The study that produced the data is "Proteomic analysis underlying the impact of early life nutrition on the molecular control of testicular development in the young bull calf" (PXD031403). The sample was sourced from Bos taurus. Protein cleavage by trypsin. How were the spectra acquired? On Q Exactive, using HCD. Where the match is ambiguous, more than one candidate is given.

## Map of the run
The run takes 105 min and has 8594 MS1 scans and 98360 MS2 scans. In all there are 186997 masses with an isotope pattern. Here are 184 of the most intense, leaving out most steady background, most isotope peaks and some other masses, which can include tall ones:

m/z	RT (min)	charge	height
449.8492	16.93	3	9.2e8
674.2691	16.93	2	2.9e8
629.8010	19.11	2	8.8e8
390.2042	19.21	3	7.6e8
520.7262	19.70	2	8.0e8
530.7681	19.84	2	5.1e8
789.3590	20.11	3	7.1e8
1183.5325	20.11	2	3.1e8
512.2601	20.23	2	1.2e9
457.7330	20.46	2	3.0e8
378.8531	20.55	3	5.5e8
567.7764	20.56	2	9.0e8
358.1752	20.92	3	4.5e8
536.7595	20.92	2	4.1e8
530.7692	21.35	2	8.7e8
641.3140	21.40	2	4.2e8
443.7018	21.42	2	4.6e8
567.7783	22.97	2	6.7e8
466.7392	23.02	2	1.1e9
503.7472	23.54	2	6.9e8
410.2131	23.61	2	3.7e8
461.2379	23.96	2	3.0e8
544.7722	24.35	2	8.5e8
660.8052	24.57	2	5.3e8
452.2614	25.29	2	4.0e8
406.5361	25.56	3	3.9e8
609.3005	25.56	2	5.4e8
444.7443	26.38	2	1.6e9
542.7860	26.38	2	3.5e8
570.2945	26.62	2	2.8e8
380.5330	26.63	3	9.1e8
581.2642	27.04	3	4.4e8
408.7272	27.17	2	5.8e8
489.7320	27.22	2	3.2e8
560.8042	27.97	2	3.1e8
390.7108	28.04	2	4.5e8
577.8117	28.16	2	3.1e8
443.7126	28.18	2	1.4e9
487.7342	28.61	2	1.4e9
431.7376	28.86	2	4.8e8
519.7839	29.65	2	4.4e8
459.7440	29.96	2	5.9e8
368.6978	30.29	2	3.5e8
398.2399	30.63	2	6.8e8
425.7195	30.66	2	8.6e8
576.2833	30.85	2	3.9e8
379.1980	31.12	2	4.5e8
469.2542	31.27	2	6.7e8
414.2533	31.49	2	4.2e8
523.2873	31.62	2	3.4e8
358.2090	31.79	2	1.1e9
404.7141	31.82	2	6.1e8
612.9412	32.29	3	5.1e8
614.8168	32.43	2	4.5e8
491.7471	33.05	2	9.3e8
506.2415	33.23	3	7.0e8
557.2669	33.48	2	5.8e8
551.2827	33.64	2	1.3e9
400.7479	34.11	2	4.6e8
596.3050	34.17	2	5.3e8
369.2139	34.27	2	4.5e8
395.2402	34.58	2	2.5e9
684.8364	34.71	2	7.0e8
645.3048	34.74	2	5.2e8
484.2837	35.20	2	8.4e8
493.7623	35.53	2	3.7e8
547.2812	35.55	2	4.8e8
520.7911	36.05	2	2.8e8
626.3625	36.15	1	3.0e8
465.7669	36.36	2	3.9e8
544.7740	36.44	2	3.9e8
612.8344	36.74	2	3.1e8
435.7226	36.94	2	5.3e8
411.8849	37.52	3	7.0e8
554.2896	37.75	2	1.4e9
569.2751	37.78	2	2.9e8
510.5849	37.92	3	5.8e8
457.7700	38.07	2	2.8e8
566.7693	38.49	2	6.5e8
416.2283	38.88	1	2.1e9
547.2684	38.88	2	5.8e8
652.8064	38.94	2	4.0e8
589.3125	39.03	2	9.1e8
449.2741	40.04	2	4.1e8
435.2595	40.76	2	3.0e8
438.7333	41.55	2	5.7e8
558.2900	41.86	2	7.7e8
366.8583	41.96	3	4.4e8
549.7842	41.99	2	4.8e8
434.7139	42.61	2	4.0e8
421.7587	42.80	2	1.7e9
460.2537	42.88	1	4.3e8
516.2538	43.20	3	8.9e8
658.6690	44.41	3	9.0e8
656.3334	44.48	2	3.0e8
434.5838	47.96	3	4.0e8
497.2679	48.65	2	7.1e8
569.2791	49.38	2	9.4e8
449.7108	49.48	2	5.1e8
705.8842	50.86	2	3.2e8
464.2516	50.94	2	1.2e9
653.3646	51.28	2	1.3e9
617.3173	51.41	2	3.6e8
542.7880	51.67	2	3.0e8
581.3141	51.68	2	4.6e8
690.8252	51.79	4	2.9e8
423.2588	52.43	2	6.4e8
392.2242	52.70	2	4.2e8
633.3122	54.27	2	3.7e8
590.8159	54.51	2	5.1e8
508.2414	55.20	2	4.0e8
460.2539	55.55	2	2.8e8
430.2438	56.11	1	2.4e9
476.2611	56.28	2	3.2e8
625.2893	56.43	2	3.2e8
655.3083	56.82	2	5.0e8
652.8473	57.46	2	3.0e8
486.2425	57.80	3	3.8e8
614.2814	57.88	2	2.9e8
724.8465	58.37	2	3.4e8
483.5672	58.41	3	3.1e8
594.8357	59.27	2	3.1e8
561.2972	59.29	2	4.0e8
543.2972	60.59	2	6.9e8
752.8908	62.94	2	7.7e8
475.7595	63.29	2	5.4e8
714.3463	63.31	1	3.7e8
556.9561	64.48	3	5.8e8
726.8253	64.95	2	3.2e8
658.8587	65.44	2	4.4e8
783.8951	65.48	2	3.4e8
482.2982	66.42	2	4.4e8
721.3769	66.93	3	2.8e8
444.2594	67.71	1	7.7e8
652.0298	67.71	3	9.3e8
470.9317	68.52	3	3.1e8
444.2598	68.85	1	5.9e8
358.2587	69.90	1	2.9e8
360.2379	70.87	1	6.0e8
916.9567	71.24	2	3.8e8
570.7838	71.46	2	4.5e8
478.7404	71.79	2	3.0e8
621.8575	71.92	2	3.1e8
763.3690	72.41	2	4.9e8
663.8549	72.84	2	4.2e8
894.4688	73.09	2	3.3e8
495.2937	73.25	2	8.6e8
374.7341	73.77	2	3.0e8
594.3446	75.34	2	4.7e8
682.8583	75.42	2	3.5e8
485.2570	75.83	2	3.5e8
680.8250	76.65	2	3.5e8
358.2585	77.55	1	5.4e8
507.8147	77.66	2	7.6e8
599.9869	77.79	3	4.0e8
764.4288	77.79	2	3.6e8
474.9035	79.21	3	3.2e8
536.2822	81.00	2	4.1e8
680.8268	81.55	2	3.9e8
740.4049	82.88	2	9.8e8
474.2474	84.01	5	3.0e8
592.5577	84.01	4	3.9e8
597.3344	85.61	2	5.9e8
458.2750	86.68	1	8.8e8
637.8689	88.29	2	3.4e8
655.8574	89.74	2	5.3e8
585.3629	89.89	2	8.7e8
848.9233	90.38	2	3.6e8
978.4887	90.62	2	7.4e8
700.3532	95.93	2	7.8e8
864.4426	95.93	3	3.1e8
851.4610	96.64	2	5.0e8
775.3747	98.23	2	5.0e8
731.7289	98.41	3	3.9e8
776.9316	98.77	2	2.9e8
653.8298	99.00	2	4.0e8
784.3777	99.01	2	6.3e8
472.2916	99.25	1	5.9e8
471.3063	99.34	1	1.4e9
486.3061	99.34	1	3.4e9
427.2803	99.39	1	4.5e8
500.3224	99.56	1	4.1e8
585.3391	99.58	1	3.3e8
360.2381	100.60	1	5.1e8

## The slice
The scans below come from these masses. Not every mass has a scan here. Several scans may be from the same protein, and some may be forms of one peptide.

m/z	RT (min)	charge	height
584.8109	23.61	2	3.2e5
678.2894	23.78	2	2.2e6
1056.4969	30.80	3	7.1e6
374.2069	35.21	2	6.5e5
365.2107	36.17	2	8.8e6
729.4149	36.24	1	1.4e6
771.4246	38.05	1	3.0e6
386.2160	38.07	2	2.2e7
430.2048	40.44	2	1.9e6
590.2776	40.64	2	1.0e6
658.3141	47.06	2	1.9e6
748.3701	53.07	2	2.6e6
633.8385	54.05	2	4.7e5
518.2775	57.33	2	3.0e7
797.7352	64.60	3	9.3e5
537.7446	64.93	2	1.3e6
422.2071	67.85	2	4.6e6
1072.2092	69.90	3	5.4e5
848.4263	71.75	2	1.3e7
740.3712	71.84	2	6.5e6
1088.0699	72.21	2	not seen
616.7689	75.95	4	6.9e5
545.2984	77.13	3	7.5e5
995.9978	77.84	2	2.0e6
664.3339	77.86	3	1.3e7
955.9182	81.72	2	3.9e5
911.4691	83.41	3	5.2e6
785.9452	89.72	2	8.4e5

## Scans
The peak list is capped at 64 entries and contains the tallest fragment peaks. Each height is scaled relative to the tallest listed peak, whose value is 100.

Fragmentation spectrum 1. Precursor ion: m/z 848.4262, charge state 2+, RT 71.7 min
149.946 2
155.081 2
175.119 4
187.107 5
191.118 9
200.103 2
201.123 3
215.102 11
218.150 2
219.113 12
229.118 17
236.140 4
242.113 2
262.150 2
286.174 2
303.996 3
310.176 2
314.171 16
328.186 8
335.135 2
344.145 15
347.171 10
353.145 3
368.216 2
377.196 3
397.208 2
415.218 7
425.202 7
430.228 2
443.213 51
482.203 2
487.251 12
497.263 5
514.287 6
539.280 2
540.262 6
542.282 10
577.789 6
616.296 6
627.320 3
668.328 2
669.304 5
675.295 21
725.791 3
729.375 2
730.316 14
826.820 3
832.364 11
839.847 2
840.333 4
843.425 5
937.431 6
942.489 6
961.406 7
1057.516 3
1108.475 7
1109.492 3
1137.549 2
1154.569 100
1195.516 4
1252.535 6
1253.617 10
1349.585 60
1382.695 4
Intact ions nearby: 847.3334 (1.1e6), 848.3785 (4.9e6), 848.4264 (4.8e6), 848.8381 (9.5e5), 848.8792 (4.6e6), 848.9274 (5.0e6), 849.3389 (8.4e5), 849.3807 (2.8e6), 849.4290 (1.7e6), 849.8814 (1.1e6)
Sequence: VDVEVPDVNIEGPDAK [favoured, 80%]; VDIDVPDVNIEGPDAK [outside chance, 15%]
The evidence is split between these peptides.
Source protein: AHNAK nucleoprotein (AHNAK, A0A3Q1NE82), if the peptide is right
Interpreted peaks for the first candidate: 155.081: int. GP, 187.107: a2, 201.123: y2-NH3, 215.102: b2, 218.150: y2, 229.118: int. VE, 286.174: a3, 310.176: int. VEV-H2O, 314.171: b3, 328.186: int. VEV, 344.145: int. DVE, 397.208: int. IEGP, 415.218: a4, 425.202: b4-H2O, 430.228: y4, 443.213: b4, 487.251: y5, 514.287: a5, 539.280: int. PDVNI, 542.282: b5, 577.789: y11++, 616.296: y6, 627.320: y12++, 668.328: int. PDVNIE, 729.375: y7, 843.425: y8, 942.489: y9, 1057.516: y10, 1137.549: y11-NH3, 1154.569: y11
Another precursor seems to contribute: FAQPGSFEYEYAMR (2+, m/z 848.38): 175.119: y1, 219.113: b2, 347.171: b3, 377.196: y3, 540.262: y4, 669.304: y5, 832.364: y6, 961.406: y7, 1108.475: y8, 1195.516: y9, 1252.535: y10, 1349.585: y11

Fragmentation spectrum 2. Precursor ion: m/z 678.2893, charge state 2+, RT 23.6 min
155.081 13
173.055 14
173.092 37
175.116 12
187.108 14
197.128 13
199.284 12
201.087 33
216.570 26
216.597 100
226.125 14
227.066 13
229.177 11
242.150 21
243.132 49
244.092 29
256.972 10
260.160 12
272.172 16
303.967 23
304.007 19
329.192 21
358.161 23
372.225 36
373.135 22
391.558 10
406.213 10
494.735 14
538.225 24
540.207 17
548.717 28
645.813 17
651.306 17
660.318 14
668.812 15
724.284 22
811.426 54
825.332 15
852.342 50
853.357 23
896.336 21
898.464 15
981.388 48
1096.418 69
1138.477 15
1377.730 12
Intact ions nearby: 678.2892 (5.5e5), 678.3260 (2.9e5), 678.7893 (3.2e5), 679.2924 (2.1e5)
Sequence: AEAEHGEQEDQL [secure, 99%]
Source protein: Coiled-coil domain containing 8 (CCDC8, Q5BIM6)
Interpreted peaks: 173.092: a2, 201.087: b2, 242.150: y2-H2O, 243.132: y2-NH3, 260.160: y2, 358.161: y3-NH3, 373.135: int. QED, 538.225: b5, 548.717: b10++, 724.284: b7, 852.342: b8, 981.388: b9, 1096.418: b10

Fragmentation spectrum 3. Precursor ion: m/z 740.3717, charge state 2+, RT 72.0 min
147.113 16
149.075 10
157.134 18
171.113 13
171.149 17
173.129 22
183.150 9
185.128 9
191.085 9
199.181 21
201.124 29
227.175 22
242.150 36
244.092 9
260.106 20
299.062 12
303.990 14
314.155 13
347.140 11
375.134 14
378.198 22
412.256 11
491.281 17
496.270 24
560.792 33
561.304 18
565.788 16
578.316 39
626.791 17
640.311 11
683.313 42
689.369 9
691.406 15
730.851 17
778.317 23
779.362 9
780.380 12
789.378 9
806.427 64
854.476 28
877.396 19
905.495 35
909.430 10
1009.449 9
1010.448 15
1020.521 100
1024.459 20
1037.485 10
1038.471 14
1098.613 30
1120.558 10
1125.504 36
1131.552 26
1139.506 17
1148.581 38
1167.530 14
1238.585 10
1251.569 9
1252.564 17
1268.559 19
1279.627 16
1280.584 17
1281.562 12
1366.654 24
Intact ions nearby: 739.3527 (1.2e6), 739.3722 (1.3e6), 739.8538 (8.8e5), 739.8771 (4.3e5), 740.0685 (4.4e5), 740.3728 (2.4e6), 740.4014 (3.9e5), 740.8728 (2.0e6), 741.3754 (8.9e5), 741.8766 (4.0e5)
Sequence: ISMQDVDLSLGSSK [secure, 99%]
Source protein: AHNAK nucleoprotein (AHNAK, A0A3Q1NE82)
Interpreted peaks: 147.113: y1, 173.129: a2, 201.124: b2, 314.155: b3-H2O, 347.140: int. SMQ, 375.134: int. MQD, 378.198: y4, 491.281: y5, 565.788: y11-H2O++, 578.316: y6, 640.311: y12++, 691.406: y7, 806.427: y8, 905.495: y9, 1020.521: y10, 1131.552: y11-NH3, 1148.581: y11, 1279.627: y12, 1366.654: y13
Another precursor seems to contribute: GLAITFVSDENDAK (2+, m/z 740.37): 171.113: b2, 242.150: b3, 778.317: y7, 877.396: y8, 1024.459: y9, 1125.504: y10, 1238.585: y11

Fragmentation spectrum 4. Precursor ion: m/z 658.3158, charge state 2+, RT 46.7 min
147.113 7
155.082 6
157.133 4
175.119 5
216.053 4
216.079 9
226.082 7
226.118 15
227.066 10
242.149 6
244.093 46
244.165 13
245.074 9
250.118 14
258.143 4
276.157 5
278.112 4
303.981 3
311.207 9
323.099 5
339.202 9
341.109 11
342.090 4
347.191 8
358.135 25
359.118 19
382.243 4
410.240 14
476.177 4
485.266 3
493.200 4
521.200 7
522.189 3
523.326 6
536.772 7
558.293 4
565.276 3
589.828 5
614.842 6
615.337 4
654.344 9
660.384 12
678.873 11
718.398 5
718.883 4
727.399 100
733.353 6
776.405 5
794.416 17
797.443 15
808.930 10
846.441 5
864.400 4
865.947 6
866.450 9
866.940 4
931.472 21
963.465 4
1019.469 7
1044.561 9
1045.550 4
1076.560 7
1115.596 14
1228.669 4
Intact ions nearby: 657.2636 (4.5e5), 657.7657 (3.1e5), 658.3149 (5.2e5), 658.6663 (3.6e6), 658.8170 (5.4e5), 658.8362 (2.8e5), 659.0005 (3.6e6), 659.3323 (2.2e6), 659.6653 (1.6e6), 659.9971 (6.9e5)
Sequence: GEGPELDM(ox)NLPK [probable, 90%]
Source protein: AHNAK nucleoprotein (AHNAK, A0A3Q1NE82)
Interpreted peaks: 147.113: y1, 226.082: b3-H2O, 244.093: b3, 244.165: y2, 536.772: y9++, 565.276: y10++, 733.353: y6, 846.441: y7
Another precursor seems to contribute: DQNYPGAIAIHHPNVAEK (3+, m/z 658.67): 276.157: y2, 347.191: y3, 358.135: b3, 521.200: b4, 794.416: y7, 931.472: y8, 1044.561: y9, 1115.596: y10

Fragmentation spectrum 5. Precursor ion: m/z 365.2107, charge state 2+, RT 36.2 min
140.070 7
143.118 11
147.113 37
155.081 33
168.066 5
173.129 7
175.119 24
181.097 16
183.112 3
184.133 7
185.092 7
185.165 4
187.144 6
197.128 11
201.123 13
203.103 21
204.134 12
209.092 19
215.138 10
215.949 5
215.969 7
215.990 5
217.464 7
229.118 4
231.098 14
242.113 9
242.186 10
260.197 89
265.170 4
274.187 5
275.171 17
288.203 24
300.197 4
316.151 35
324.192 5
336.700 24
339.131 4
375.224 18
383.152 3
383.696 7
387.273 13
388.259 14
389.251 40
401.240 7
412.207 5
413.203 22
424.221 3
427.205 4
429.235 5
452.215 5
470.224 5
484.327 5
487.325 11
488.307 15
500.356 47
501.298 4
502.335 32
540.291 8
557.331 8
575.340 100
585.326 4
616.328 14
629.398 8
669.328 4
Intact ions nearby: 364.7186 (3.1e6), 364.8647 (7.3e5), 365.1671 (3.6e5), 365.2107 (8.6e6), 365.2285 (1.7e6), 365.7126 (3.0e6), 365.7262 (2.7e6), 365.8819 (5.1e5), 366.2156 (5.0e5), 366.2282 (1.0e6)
Sequence: GPSLDIK [secure, 98%]
Source protein: AHNAK nucleoprotein (AHNAK, A0A3Q1NE82)
Interpreted peaks: 147.113: y1, 155.081: b2, 242.113: b3, 242.186: y2-H2O, 260.197: y2, 316.151: int. SLD, 336.700: y6++, 375.224: y3, 413.203: int. PSLD, 429.235: int. SLDI, 452.215: b5-H2O, 470.224: b5, 488.307: y4, 557.331: y5-H2O, 575.340: y5

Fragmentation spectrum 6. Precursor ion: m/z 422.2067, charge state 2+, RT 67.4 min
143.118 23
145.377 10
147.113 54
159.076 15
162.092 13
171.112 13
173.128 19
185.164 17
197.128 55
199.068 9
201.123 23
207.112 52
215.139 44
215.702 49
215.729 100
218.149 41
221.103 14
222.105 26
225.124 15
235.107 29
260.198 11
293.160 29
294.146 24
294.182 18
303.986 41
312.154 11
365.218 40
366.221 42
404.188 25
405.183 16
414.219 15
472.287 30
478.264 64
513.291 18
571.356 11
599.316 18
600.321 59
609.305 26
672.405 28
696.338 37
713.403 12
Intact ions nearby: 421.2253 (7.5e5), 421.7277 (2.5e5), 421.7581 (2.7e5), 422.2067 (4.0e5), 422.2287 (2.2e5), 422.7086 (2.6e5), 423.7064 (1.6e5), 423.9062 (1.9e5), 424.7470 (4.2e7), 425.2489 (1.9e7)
Sequence: FSMPSFK [secure, 98%]
Source protein: AHNAK nucleoprotein (AHNAK, A0A3Q1NE82)
Interpreted peaks: 147.113: y1, 207.112: a2, 235.107: b2, 294.182: y2, 478.264: y4, 609.305: y5, 696.338: y6

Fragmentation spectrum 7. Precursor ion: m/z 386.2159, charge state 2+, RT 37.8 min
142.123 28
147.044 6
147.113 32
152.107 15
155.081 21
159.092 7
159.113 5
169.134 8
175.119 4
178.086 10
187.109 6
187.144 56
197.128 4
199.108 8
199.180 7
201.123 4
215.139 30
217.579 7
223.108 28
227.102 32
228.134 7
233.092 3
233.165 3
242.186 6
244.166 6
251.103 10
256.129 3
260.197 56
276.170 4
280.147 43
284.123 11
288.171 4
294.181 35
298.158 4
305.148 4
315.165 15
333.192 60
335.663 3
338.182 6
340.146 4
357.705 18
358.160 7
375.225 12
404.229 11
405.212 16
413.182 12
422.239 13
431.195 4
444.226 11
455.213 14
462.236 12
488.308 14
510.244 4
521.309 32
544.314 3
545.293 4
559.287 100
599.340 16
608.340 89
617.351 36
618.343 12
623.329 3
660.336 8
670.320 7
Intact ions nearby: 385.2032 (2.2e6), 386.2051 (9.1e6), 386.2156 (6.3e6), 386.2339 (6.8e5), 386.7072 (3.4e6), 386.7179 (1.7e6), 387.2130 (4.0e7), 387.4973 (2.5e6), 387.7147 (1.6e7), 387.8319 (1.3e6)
Sequence: GPEIDLK [secure, 98%]
Source protein: AHNAK nucleoprotein (AHNAK, A0A3Q1NE82)
Interpreted peaks: 147.113: y1, 155.081: b2, 242.186: y2-H2O, 256.129: a3, 260.197: y2, 284.123: b3, 357.705: y6++, 358.160: int. EID, 375.225: y3, 455.213: int. PEID, 488.308: y4, 599.340: y5-H2O, 617.351: y5

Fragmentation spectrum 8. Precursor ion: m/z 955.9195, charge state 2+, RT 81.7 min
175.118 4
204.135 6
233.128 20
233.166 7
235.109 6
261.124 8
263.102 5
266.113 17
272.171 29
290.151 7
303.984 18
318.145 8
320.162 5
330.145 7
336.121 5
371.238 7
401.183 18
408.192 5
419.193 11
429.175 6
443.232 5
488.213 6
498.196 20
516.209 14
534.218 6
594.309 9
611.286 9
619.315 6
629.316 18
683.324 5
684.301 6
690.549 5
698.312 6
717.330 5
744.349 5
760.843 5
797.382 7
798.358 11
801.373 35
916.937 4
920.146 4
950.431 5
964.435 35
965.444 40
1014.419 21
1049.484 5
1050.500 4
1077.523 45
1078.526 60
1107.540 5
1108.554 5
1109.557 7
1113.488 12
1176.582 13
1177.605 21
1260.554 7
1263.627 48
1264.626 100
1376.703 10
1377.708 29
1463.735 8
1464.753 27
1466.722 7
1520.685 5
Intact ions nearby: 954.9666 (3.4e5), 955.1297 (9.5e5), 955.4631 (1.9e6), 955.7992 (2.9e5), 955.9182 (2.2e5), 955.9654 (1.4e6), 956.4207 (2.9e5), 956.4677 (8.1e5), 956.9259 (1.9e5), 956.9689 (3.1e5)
Sequence: DFAGPYFVSEDNM(ox)AFGK [probable, 85%]
Source protein: Transmembrane protein 222 (TMEM222, A0AAA9TR91)
Interpreted peaks: 204.135: y2, 235.109: a2, 263.102: b2, 488.213: b5, 683.324: y6, 760.843: y13++, 798.358: b7, 1014.419: y9, 1049.484: y10-CH4SO, 1113.488: b10, 1260.554: y11, 1520.685: y13

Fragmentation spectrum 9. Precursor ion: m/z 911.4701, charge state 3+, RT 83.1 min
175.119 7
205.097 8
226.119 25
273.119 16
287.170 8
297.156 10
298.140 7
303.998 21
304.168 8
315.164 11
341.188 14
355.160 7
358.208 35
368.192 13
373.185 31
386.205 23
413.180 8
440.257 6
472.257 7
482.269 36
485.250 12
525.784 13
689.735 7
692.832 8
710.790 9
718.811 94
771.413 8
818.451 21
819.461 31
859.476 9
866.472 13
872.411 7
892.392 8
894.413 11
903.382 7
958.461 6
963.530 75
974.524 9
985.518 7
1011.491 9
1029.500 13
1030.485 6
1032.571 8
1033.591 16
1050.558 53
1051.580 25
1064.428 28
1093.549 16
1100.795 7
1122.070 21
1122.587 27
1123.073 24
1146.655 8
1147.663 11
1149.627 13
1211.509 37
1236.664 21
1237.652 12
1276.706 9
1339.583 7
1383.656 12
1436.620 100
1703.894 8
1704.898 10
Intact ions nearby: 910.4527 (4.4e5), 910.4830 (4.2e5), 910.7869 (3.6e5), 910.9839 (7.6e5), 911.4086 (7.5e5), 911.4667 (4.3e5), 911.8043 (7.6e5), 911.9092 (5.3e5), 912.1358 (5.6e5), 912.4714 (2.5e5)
Sequence: FGVSVGPEGQAPEAGLSVSPPELSVGHK [secure, 99%]
Source protein: AHNAK nucleoprotein (AHNAK, A0A3Q1NE82)
Interpreted peaks: 205.097: b2, 297.156: int. QAP, 298.140: int. APE, 304.168: b3, 341.188: y3, 355.160: int. PEAG, 373.185: b4-H2O, 440.257: y4, 472.257: b5-H2O, 482.269: y9++, 525.784: y10++, 866.472: y8, 958.461: b10, 963.530: y9, 1011.491: b11-H2O, 1029.500: b11, 1050.558: y10, 1093.549: y22++, 1122.070: y23++, 1149.627: y11, 1236.664: y12, 1383.656: b15, 1703.894: y17, 1704.898: y17 13C
Another precursor seems to contribute: ASGGLPQFGDEYDFYR (2+, m/z 911.41): 175.119: y1, 273.119: b4, 386.205: b5, 485.250: y3, 1064.428: y8, 1211.509: y9, 1436.620: y11

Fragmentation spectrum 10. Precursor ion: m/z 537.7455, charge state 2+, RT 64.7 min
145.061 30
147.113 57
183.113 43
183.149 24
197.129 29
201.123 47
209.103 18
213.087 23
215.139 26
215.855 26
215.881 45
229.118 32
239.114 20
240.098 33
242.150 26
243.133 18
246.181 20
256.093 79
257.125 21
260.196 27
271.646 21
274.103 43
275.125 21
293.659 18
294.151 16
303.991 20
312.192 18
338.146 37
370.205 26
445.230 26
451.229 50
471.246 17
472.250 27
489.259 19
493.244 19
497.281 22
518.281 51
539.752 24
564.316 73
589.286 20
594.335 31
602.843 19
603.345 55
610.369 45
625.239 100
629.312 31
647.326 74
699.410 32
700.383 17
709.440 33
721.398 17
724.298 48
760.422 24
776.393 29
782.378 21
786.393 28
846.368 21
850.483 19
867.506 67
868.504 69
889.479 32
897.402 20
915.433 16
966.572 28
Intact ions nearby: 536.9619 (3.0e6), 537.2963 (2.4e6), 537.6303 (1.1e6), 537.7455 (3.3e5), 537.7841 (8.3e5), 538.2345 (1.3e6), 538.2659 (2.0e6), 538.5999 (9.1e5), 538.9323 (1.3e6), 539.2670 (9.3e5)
Sequence: LDFEEFM(ox)K [probable, 90%]
Source protein: Mitochondrial adenyl nucleotide antiporter SLC25A24 (SLC25A24, A5PJZ1)
Interpreted peaks: 147.113: y1, 201.123: a2, 229.118: b2, 294.151: y2, 846.368: y6, 897.402: y7-CH4SO
Another precursor seems to contribute: GSEIQQVGTVLNHVK (3+, m/z 536.96): 145.061: b2, 246.181: y2, 274.103: b3, 497.281: y4, 610.369: y5, 709.440: y6, 867.506: y8, 966.572: y9

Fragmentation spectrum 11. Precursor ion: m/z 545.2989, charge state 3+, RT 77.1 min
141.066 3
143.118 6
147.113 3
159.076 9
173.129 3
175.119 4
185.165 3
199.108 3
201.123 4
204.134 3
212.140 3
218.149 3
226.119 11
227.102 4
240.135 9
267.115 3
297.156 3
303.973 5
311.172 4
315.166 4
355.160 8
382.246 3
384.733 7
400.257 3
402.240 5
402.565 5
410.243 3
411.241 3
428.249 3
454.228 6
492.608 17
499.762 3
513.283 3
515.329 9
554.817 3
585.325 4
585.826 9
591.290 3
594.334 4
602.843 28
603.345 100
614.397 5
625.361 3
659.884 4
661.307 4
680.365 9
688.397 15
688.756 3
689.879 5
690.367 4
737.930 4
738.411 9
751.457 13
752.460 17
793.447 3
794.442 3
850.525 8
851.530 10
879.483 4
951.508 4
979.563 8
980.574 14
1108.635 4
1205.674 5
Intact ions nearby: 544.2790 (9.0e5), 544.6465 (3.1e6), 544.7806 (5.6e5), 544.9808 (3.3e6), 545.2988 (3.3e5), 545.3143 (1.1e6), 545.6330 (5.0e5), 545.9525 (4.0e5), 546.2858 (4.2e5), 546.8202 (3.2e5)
Sequence: SAPELK(cam)TGISDLFAK [uncertain, 40%]
Source protein: Nucleolin (NCL, E1B8K6), if the peptide is right
Interpreted peaks: 141.066: b2-H2O, 147.113: y1, 159.076: b2, 201.123: y2-NH3, 218.149: y2, 492.608: y13+++, 625.361: y11++, 680.365: y6, 689.879: y12++, 738.411: y13++, 793.447: y7, 951.508: y9

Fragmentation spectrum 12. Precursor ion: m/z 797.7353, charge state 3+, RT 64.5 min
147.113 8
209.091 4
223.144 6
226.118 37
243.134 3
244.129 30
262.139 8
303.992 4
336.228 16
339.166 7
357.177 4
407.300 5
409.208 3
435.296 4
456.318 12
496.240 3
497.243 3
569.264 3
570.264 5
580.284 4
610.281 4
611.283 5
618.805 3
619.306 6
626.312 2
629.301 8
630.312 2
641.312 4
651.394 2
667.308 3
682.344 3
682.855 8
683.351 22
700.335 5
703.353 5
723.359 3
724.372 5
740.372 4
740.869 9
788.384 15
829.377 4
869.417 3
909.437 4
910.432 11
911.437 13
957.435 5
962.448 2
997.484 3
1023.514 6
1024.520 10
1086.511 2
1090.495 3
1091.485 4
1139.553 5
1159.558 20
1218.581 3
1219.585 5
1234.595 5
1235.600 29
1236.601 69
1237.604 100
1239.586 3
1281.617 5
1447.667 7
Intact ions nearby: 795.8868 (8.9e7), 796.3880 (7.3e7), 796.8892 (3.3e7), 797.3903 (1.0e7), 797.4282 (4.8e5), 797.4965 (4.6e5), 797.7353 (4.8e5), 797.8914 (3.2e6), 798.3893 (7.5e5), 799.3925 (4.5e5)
Sequence: ADALAVQGAEAIPVQGAEAPDNQR [probable, 90%]
Source protein: Coiled-coil domain containing 8 (CCDC8, Q5BIM6)
Interpreted peaks: 611.283: y5-H2O, 629.301: y5, 641.312: y12++, 700.335: y6, 724.372: y14-H2O++, 829.377: y7, 909.437: b10-NH3, 957.435: y9, 997.484: b11, 1281.617: y12

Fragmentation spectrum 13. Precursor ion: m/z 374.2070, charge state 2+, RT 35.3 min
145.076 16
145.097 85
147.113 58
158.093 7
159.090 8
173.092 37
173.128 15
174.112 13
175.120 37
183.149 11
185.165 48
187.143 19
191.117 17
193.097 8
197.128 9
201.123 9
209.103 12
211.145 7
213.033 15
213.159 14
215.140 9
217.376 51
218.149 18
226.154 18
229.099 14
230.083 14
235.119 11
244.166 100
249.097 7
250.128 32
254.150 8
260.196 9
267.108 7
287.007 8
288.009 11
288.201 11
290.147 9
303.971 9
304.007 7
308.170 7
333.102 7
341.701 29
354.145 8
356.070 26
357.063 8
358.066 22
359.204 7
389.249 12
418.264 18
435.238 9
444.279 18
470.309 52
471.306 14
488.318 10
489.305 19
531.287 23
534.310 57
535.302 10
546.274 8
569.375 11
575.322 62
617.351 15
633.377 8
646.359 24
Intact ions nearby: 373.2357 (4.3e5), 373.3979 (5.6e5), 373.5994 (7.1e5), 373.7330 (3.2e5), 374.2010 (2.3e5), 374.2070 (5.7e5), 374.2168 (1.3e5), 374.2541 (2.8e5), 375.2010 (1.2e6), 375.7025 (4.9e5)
Sequence: TAMSLPK [secure, 98%]
Source protein: Regulator of microtubule dynamics protein 2 (RMDN2, Q2TBQ7)
Interpreted peaks: 145.097: a2, 147.113: y1, 173.092: b2, 226.154: y2-H2O, 244.166: y2, 444.279: y4, 575.322: y5, 646.359: y6
Another precursor seems to contribute: AHVTHHPISEHEVTLR (5+, m/z 373.40): 175.120: y1, 209.103: b2, 288.201: y2, 308.170: b3, 389.249: y3, 488.318: y4, 546.274: b5

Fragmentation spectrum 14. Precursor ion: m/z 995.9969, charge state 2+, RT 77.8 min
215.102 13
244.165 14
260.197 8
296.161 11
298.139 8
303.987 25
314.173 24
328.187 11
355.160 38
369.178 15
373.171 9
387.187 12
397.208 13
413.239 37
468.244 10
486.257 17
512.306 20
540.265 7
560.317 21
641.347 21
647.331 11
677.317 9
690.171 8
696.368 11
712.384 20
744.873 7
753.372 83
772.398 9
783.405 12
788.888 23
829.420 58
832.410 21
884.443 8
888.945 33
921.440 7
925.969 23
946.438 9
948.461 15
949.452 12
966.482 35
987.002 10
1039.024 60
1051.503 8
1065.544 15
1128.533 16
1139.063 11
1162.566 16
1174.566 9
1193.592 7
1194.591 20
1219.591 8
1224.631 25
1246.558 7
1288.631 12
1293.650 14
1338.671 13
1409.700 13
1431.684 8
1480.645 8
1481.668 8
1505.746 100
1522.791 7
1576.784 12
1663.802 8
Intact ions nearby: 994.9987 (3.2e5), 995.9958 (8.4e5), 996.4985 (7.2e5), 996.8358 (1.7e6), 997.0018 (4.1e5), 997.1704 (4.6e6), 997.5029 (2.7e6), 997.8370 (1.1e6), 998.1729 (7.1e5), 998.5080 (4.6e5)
Sequence: VDLSAPDVEVHGPDWNLK [secure, 99%]
Source protein: AHNAK nucleoprotein (AHNAK, A0A3Q1NE82)
Interpreted peaks: 215.102: b2, 260.197: y2, 328.187: b3, 387.187: int. DLSA, 397.208: b4-H2O, 468.244: b5-H2O, 486.257: b5, 540.265: int. PDVEV, 560.317: y4, 647.331: y11++, 744.873: y13-NH3++, 753.372: y13++, 772.398: y6, 788.888: y14++, 829.420: y7, 832.410: y15++, 888.945: y16++, 948.461: y8-H2O, 949.452: y8-NH3, 966.482: y8, 987.002: parent-H2O++, 1065.544: y9, 1162.566: b11, 1194.591: y10, 1219.591: b12, 1293.650: y11, 1431.684: b14, 1505.746: y13, 1576.784: y14, 1663.802: y15

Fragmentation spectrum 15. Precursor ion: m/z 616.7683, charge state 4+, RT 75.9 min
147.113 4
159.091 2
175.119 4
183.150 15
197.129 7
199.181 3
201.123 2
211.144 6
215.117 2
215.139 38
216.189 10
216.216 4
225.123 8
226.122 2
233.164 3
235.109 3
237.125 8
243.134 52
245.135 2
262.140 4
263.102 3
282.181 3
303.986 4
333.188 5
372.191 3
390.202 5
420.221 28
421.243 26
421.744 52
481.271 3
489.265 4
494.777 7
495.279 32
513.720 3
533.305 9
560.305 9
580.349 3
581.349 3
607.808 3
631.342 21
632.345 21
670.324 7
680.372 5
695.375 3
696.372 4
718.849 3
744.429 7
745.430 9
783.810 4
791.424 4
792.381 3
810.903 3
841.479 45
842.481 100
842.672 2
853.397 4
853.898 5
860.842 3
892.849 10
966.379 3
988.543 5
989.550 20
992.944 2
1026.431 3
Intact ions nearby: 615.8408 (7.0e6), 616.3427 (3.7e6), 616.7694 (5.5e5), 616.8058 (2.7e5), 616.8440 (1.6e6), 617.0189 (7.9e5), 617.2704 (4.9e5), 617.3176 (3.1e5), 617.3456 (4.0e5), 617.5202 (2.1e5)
Sequence: AM(ox)DFYDPERHDEFDFISGTR [probable, 90%]
Source protein: 3'-phosphoadenosine 5'-phosphosulfate synthase 2 (PAPSS2, A0AAA9SQ55)
Interpreted peaks: 175.119: y1, 333.188: y3, 420.221: y4, 533.305: y5, 680.372: y6, 853.397: y14++, 853.898: y14++ 13C, 892.849: b14++, 966.379: b15++
Another precursor seems to contribute: ELFPIAAQVDK (2+, m/z 615.84): 147.113: y1, 243.134: b2, 262.140: y2, 390.202: b3, 489.265: y4, 560.305: y5, 631.342: y6, 744.429: y7, 841.479: y8, 988.543: y9

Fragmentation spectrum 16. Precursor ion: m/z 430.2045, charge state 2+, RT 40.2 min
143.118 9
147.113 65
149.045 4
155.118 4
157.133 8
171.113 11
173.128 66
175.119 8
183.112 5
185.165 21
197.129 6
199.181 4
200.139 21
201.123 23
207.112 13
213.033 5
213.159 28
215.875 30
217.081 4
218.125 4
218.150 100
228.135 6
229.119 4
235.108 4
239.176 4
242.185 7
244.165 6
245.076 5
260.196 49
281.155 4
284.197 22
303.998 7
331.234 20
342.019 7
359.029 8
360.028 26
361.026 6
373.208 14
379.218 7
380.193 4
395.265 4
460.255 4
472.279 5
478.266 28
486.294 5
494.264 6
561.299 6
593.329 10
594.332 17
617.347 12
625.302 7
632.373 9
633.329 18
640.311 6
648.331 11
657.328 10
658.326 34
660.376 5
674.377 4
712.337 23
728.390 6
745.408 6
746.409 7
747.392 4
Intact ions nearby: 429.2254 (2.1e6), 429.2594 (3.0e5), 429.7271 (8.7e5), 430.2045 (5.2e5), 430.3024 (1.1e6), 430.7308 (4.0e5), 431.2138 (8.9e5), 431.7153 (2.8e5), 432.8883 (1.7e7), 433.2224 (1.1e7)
Against scan 6, the neutral mass is about 16.00 Da heavier. The peaks in common include that scan's b2, y1 and y4. Shifted by that mass: that scan's y5 to 625.302, y6 to 712.337.
Sequence: FSM(ox)PSFK [secure, 98%]
Source protein: AHNAK nucleoprotein (AHNAK, A0A3Q1NE82)
Interpreted peaks: 147.113: y1, 207.112: a2, 235.108: b2, 460.255: y4-H2O, 478.266: y4, 561.299: y5-CH4SO, 625.302: y5, 648.331: y6-CH4SO, 712.337: y6
Another precursor seems to contribute: GGIM(ox)LPEK (2+, m/z 430.73): 228.135: b3, 373.208: y3, 486.294: y4, 633.329: y5, 746.409: y6

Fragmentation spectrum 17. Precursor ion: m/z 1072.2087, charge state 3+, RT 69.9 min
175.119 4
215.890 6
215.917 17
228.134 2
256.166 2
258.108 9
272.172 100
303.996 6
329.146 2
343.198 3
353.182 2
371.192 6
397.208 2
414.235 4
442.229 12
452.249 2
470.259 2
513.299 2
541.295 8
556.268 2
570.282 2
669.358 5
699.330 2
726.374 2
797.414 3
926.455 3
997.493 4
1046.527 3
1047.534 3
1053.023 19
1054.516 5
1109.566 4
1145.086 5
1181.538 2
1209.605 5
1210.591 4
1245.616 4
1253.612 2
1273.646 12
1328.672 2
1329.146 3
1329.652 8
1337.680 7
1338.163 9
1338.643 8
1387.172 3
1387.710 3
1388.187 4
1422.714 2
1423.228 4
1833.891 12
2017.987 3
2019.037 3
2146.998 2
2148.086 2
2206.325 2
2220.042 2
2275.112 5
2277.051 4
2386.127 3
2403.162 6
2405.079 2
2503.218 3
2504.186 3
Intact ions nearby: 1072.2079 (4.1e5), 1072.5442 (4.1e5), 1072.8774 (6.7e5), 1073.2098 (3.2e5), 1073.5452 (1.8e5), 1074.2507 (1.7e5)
Sequence: ADALAVQGAEAIPVQGAEAPDNQRAEALADPR [probable, 90%]
Source protein: Coiled-coil domain containing 8 (CCDC8, Q5BIM6)
Interpreted peaks: 175.119: y1, 228.134: int. VQ, 256.166: int. ALA, 258.108: b3, 272.172: y2, 329.146: int. GAEA, 343.198: a4, 353.182: b4-H2O, 371.192: b4, 397.208: int. LADP, 414.235: a5, 442.229: b5, 513.299: a6, 541.295: b6, 669.358: b7, 726.374: b8, 797.414: b9, 926.455: b10, 997.493: b11, 1053.023: y20++, 1109.566: y21++, 1145.086: y22++, 1209.605: y23++, 1273.646: y25++, 1328.672: y26-H2O++, 1329.146: y26-NH3++, 1329.652: y26-NH3++ 13C, 1338.643: y12-NH3, 1422.714: y28++, 1423.228: y28++ 13C

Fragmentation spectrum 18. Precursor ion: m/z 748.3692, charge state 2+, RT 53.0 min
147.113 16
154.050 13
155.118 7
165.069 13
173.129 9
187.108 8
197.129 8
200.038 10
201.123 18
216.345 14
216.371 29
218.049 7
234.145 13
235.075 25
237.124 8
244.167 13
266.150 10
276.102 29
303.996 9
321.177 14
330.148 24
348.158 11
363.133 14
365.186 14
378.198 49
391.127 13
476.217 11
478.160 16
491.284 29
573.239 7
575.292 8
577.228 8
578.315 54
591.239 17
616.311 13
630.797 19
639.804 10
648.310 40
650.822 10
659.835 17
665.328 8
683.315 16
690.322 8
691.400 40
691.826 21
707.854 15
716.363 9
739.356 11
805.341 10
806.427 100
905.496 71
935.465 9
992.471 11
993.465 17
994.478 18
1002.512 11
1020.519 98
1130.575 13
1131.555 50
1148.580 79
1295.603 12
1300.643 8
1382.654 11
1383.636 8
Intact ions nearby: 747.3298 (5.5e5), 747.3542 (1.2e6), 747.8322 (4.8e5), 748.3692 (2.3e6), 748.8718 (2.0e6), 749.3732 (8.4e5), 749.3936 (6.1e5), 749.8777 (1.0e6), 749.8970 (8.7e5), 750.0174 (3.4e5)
Relative to scan 3, the neutral mass is about 15.99 Da heavier. Shared peaks include that scan's y4, y5, y6, y7, y8, y9, y10 and y11. Shifted by that mass, divided by the ion's charge: scan 3's y12 to 1295.603, y12++ to 648.310, y13 to 1382.654.
Sequence: ISM(ox)QDVDLSLGSSK [secure, 99%]
Source protein: AHNAK nucleoprotein (AHNAK, A0A3Q1NE82)
Interpreted peaks: 147.113: y1, 173.129: a2, 201.123: b2, 234.145: y2, 235.075: int. SM(ox), 276.102: int. M(ox)Q, 321.177: y3, 330.148: b3-H2O, 348.158: b3, 363.133: int. SM(ox)Q, 378.198: y4, 391.127: int. M(ox)QD, 476.217: b4, 478.160: int. SM(ox)QD, 491.284: y5, 573.239: b5-H2O, 578.315: y6, 591.239: b5, 616.311: y12-CH4SO++, 639.804: y12-NH3++, 648.310: y12++, 683.315: y13-NH3++, 691.400: y7, 691.826: y13++, 739.356: parent-H2O++, 805.341: b7, 806.427: y8, 905.496: y9, 1002.512: y10-H2O, 1020.519: y10, 1130.575: y11-H2O, 1131.555: y11-NH3, 1148.580: y11, 1295.603: y12, 1382.654: y13

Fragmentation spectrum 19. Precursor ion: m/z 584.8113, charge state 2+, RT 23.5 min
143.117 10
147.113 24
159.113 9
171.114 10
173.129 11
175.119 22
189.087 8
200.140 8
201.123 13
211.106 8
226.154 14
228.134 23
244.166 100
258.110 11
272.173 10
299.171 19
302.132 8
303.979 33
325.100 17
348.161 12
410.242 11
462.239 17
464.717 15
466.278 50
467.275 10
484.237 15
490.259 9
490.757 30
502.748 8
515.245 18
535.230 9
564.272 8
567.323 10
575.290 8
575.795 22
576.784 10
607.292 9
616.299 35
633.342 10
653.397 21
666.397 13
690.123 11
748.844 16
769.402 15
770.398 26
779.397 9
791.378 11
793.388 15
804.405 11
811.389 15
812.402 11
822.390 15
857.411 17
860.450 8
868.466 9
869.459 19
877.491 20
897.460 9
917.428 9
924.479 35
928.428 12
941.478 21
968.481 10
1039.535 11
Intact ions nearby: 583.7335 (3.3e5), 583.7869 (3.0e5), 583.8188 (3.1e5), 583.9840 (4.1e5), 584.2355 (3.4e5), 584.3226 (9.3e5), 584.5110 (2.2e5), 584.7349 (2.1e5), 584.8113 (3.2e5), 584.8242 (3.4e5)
Sequence: VQQM(ox)VTPPPR [secure, 99%]
Source protein: Coiled-coil domain containing 8 (CCDC8, Q5BIM6)
Interpreted peaks: 175.119: y1, 200.140: a2, 211.106: b2-NH3, 228.134: b2, 272.173: y2, 348.161: int. M(ox)VT, 462.239: y8-H2O++, 466.278: y4, 567.323: y5, 575.795: parent-H2O++, 666.397: y6, 869.459: a8, 877.491: y8-CH4SO, 897.460: b8, 924.479: y8-NH3, 941.478: y8

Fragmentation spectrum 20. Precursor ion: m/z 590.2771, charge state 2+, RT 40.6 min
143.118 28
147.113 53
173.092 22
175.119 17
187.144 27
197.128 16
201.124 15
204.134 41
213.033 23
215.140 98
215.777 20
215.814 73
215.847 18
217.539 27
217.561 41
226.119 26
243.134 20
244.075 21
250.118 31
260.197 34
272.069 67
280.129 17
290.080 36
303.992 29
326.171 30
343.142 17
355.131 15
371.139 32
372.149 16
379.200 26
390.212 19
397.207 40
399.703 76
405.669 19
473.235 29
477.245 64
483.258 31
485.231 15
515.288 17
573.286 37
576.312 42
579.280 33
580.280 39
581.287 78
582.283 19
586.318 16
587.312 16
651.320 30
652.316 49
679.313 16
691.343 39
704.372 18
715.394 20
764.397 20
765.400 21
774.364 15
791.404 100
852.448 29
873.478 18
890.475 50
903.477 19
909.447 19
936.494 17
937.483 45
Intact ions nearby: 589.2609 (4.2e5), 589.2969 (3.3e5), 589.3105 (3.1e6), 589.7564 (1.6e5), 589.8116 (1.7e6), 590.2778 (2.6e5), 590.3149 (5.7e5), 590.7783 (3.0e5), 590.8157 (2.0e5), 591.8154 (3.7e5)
Sequence: EC(cam)VSQVSWGK [secure, 99%]
Source protein: Coiled-coil domain containing 8 (CCDC8, Q5BIM6)
Interpreted peaks: 147.113: y1, 204.134: y2, 272.069: b2-H2O, 290.080: b2, 371.139: b3-H2O, 390.212: y3, 477.245: y4, 576.312: y5, 704.372: y6, 791.404: y7, 890.475: y8

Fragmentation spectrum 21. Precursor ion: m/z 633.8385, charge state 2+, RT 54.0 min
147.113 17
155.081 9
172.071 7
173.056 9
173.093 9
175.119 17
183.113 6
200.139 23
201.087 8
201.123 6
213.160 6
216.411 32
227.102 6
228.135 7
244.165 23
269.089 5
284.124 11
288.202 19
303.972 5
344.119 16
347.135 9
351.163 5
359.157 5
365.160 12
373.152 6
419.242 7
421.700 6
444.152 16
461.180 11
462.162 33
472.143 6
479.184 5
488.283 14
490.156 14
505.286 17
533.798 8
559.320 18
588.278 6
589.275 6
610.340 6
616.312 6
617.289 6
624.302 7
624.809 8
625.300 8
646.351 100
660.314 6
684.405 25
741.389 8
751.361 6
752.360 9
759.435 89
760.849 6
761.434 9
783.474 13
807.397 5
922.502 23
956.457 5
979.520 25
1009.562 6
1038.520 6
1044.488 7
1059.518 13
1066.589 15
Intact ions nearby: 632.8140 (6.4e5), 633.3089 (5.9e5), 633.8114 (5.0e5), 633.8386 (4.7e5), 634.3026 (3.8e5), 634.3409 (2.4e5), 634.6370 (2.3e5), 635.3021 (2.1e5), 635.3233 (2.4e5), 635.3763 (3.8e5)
Sequence: AEGPEVNVNLPK [secure, 99%]
Source protein: AHNAK nucleoprotein (AHNAK, A0A3Q1NE82)
Interpreted peaks: 147.113: y1, 173.093: a2, 201.087: b2, 244.165: y2, 505.286: y9++, 533.798: y10++, 684.405: y6, 783.474: y7, 1009.562: y9, 1066.589: y10

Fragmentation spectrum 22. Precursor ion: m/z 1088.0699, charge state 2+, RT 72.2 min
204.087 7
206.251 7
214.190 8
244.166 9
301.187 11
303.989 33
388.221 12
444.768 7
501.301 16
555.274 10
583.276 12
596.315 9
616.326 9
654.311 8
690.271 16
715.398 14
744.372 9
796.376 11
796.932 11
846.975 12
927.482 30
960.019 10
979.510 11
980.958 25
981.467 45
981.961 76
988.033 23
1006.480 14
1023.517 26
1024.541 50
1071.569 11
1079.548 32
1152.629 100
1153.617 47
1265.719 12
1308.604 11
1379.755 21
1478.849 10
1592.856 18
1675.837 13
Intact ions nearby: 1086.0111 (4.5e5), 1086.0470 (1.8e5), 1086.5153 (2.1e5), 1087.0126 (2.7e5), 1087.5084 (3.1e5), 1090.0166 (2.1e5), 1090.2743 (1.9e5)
Compared with scan 21, the neutral mass is about 908.46 Da heavier. Recurring here: that scan's y2. Moved by the same mass, divided by the ion's charge: scan 21's y6 to 1592.856 (y15 here), y10++ to 988.033 (y19++ here).
Sequence: AEGPEVNVNLPKPDVDISGPK [secure, 99%]
Source protein: AHNAK nucleoprotein (AHNAK, A0A3Q1NE82)
Interpreted peaks: 244.166: y2, 301.187: y3, 388.221: y4, 501.301: y5, 583.276: b6, 616.326: y6, 715.398: y7, 796.376: b8, 796.932: y15++, 927.482: y9, 979.510: y19-NH3++, 988.033: y19++, 1006.480: b10-NH3, 1023.517: b10, 1079.548: parent-NH3++, 1152.629: y11, 1265.719: y12, 1379.755: y13, 1478.849: y14, 1592.856: y15

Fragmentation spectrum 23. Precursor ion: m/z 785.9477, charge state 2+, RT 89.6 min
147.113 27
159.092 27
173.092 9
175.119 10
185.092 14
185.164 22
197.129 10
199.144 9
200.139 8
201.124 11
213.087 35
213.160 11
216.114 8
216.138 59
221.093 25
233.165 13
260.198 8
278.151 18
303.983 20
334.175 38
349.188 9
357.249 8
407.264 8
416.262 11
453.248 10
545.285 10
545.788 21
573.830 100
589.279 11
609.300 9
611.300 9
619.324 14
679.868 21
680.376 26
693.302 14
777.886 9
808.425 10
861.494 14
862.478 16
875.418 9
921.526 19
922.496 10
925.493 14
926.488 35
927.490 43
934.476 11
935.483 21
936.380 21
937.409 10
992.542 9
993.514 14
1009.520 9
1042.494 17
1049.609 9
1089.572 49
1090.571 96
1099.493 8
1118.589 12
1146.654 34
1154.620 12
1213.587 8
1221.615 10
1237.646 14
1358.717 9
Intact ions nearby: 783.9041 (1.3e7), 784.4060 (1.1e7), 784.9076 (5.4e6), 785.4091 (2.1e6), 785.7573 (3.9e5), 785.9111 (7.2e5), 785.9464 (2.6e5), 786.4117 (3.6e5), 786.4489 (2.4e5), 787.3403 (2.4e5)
Sequence: VLPDPGATSNLVFLK [secure, 99%]
Source protein: Neogenin (NEO1, F1MNL4)
Interpreted peaks: 147.113: y1, 185.164: a2, 213.160: b2, 260.198: y2, 407.264: y3, 573.830: y11++, 679.868: y13++, 921.526: y8, 934.476: b10-H2O, 1049.609: y10, 1146.654: y11, 1358.717: y13

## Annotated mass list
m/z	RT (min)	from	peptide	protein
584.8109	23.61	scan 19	VQQM(ox)VTPPPR	CCDC8
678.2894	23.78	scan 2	AEAEHGEQEDQL	CCDC8
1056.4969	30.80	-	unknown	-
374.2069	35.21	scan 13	TAMSLPK	RMDN2
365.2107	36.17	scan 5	GPSLDIK	AHNAK
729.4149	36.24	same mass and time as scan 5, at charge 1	GPSLDIK	AHNAK
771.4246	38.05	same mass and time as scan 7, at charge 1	GPEIDLK	AHNAK
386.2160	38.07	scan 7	GPEIDLK	AHNAK
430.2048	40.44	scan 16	FSM(ox)PSFK	AHNAK
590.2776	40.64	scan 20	EC(cam)VSQVSWGK	CCDC8
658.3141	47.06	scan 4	GEGPELDM(ox)NLPK	AHNAK
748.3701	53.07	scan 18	ISM(ox)QDVDLSLGSSK	AHNAK
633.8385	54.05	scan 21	AEGPEVNVNLPK	AHNAK
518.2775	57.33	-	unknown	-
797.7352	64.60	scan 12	ADALAVQGAEAIPVQGAEAPDNQR	CCDC8
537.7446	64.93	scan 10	LDFEEFM(ox)K	SLC25A24
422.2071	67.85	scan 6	FSMPSFK	AHNAK
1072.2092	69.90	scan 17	ADALAVQGAEAIPVQGAEAPDNQRAEALADPR	CCDC8
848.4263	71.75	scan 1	VDVEVPDVNIEGPDAK (uncertain)	AHNAK, if the peptide is right
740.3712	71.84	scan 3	ISMQDVDLSLGSSK	AHNAK
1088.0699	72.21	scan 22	AEGPEVNVNLPKPDVDISGPK	AHNAK
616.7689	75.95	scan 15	AM(ox)DFYDPERHDEFDFISGTR	PAPSS2
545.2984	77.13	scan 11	SAPELK(cam)TGISDLFAK (only a guess)	NCL, if the peptide is right
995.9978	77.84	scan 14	VDLSAPDVEVHGPDWNLK	AHNAK
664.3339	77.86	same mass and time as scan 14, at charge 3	VDLSAPDVEVHGPDWNLK	AHNAK
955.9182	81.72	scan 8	DFAGPYFVSEDNM(ox)AFGK	TMEM222
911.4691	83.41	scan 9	FGVSVGPEGQAPEAGLSVSPPELSVGHK	AHNAK
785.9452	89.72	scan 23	VLPDPGATSNLVFLK	NEO1

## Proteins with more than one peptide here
- Scans 2, 12, 17, 19 and 20: 5 peptides of Coiled-coil domain containing 8 (CCDC8, Q5BIM6). These scans cover residues 82-91, 199-208, 355-386 and 507-518 of its 518 residues.
- Scans 3, 4, 5, 6, 7, 9, 14, 16, 18, 21 and 22: 9 peptides of AHNAK nucleoprotein (AHNAK, A0A3Q1NE82). These scans cover residues 312-339, 502-515, 766-786, 982-999, 1015-1026, 1136-1142, 2662-2668 and 3046-3052 of its 5640 residues. Scan 1 may belong here too.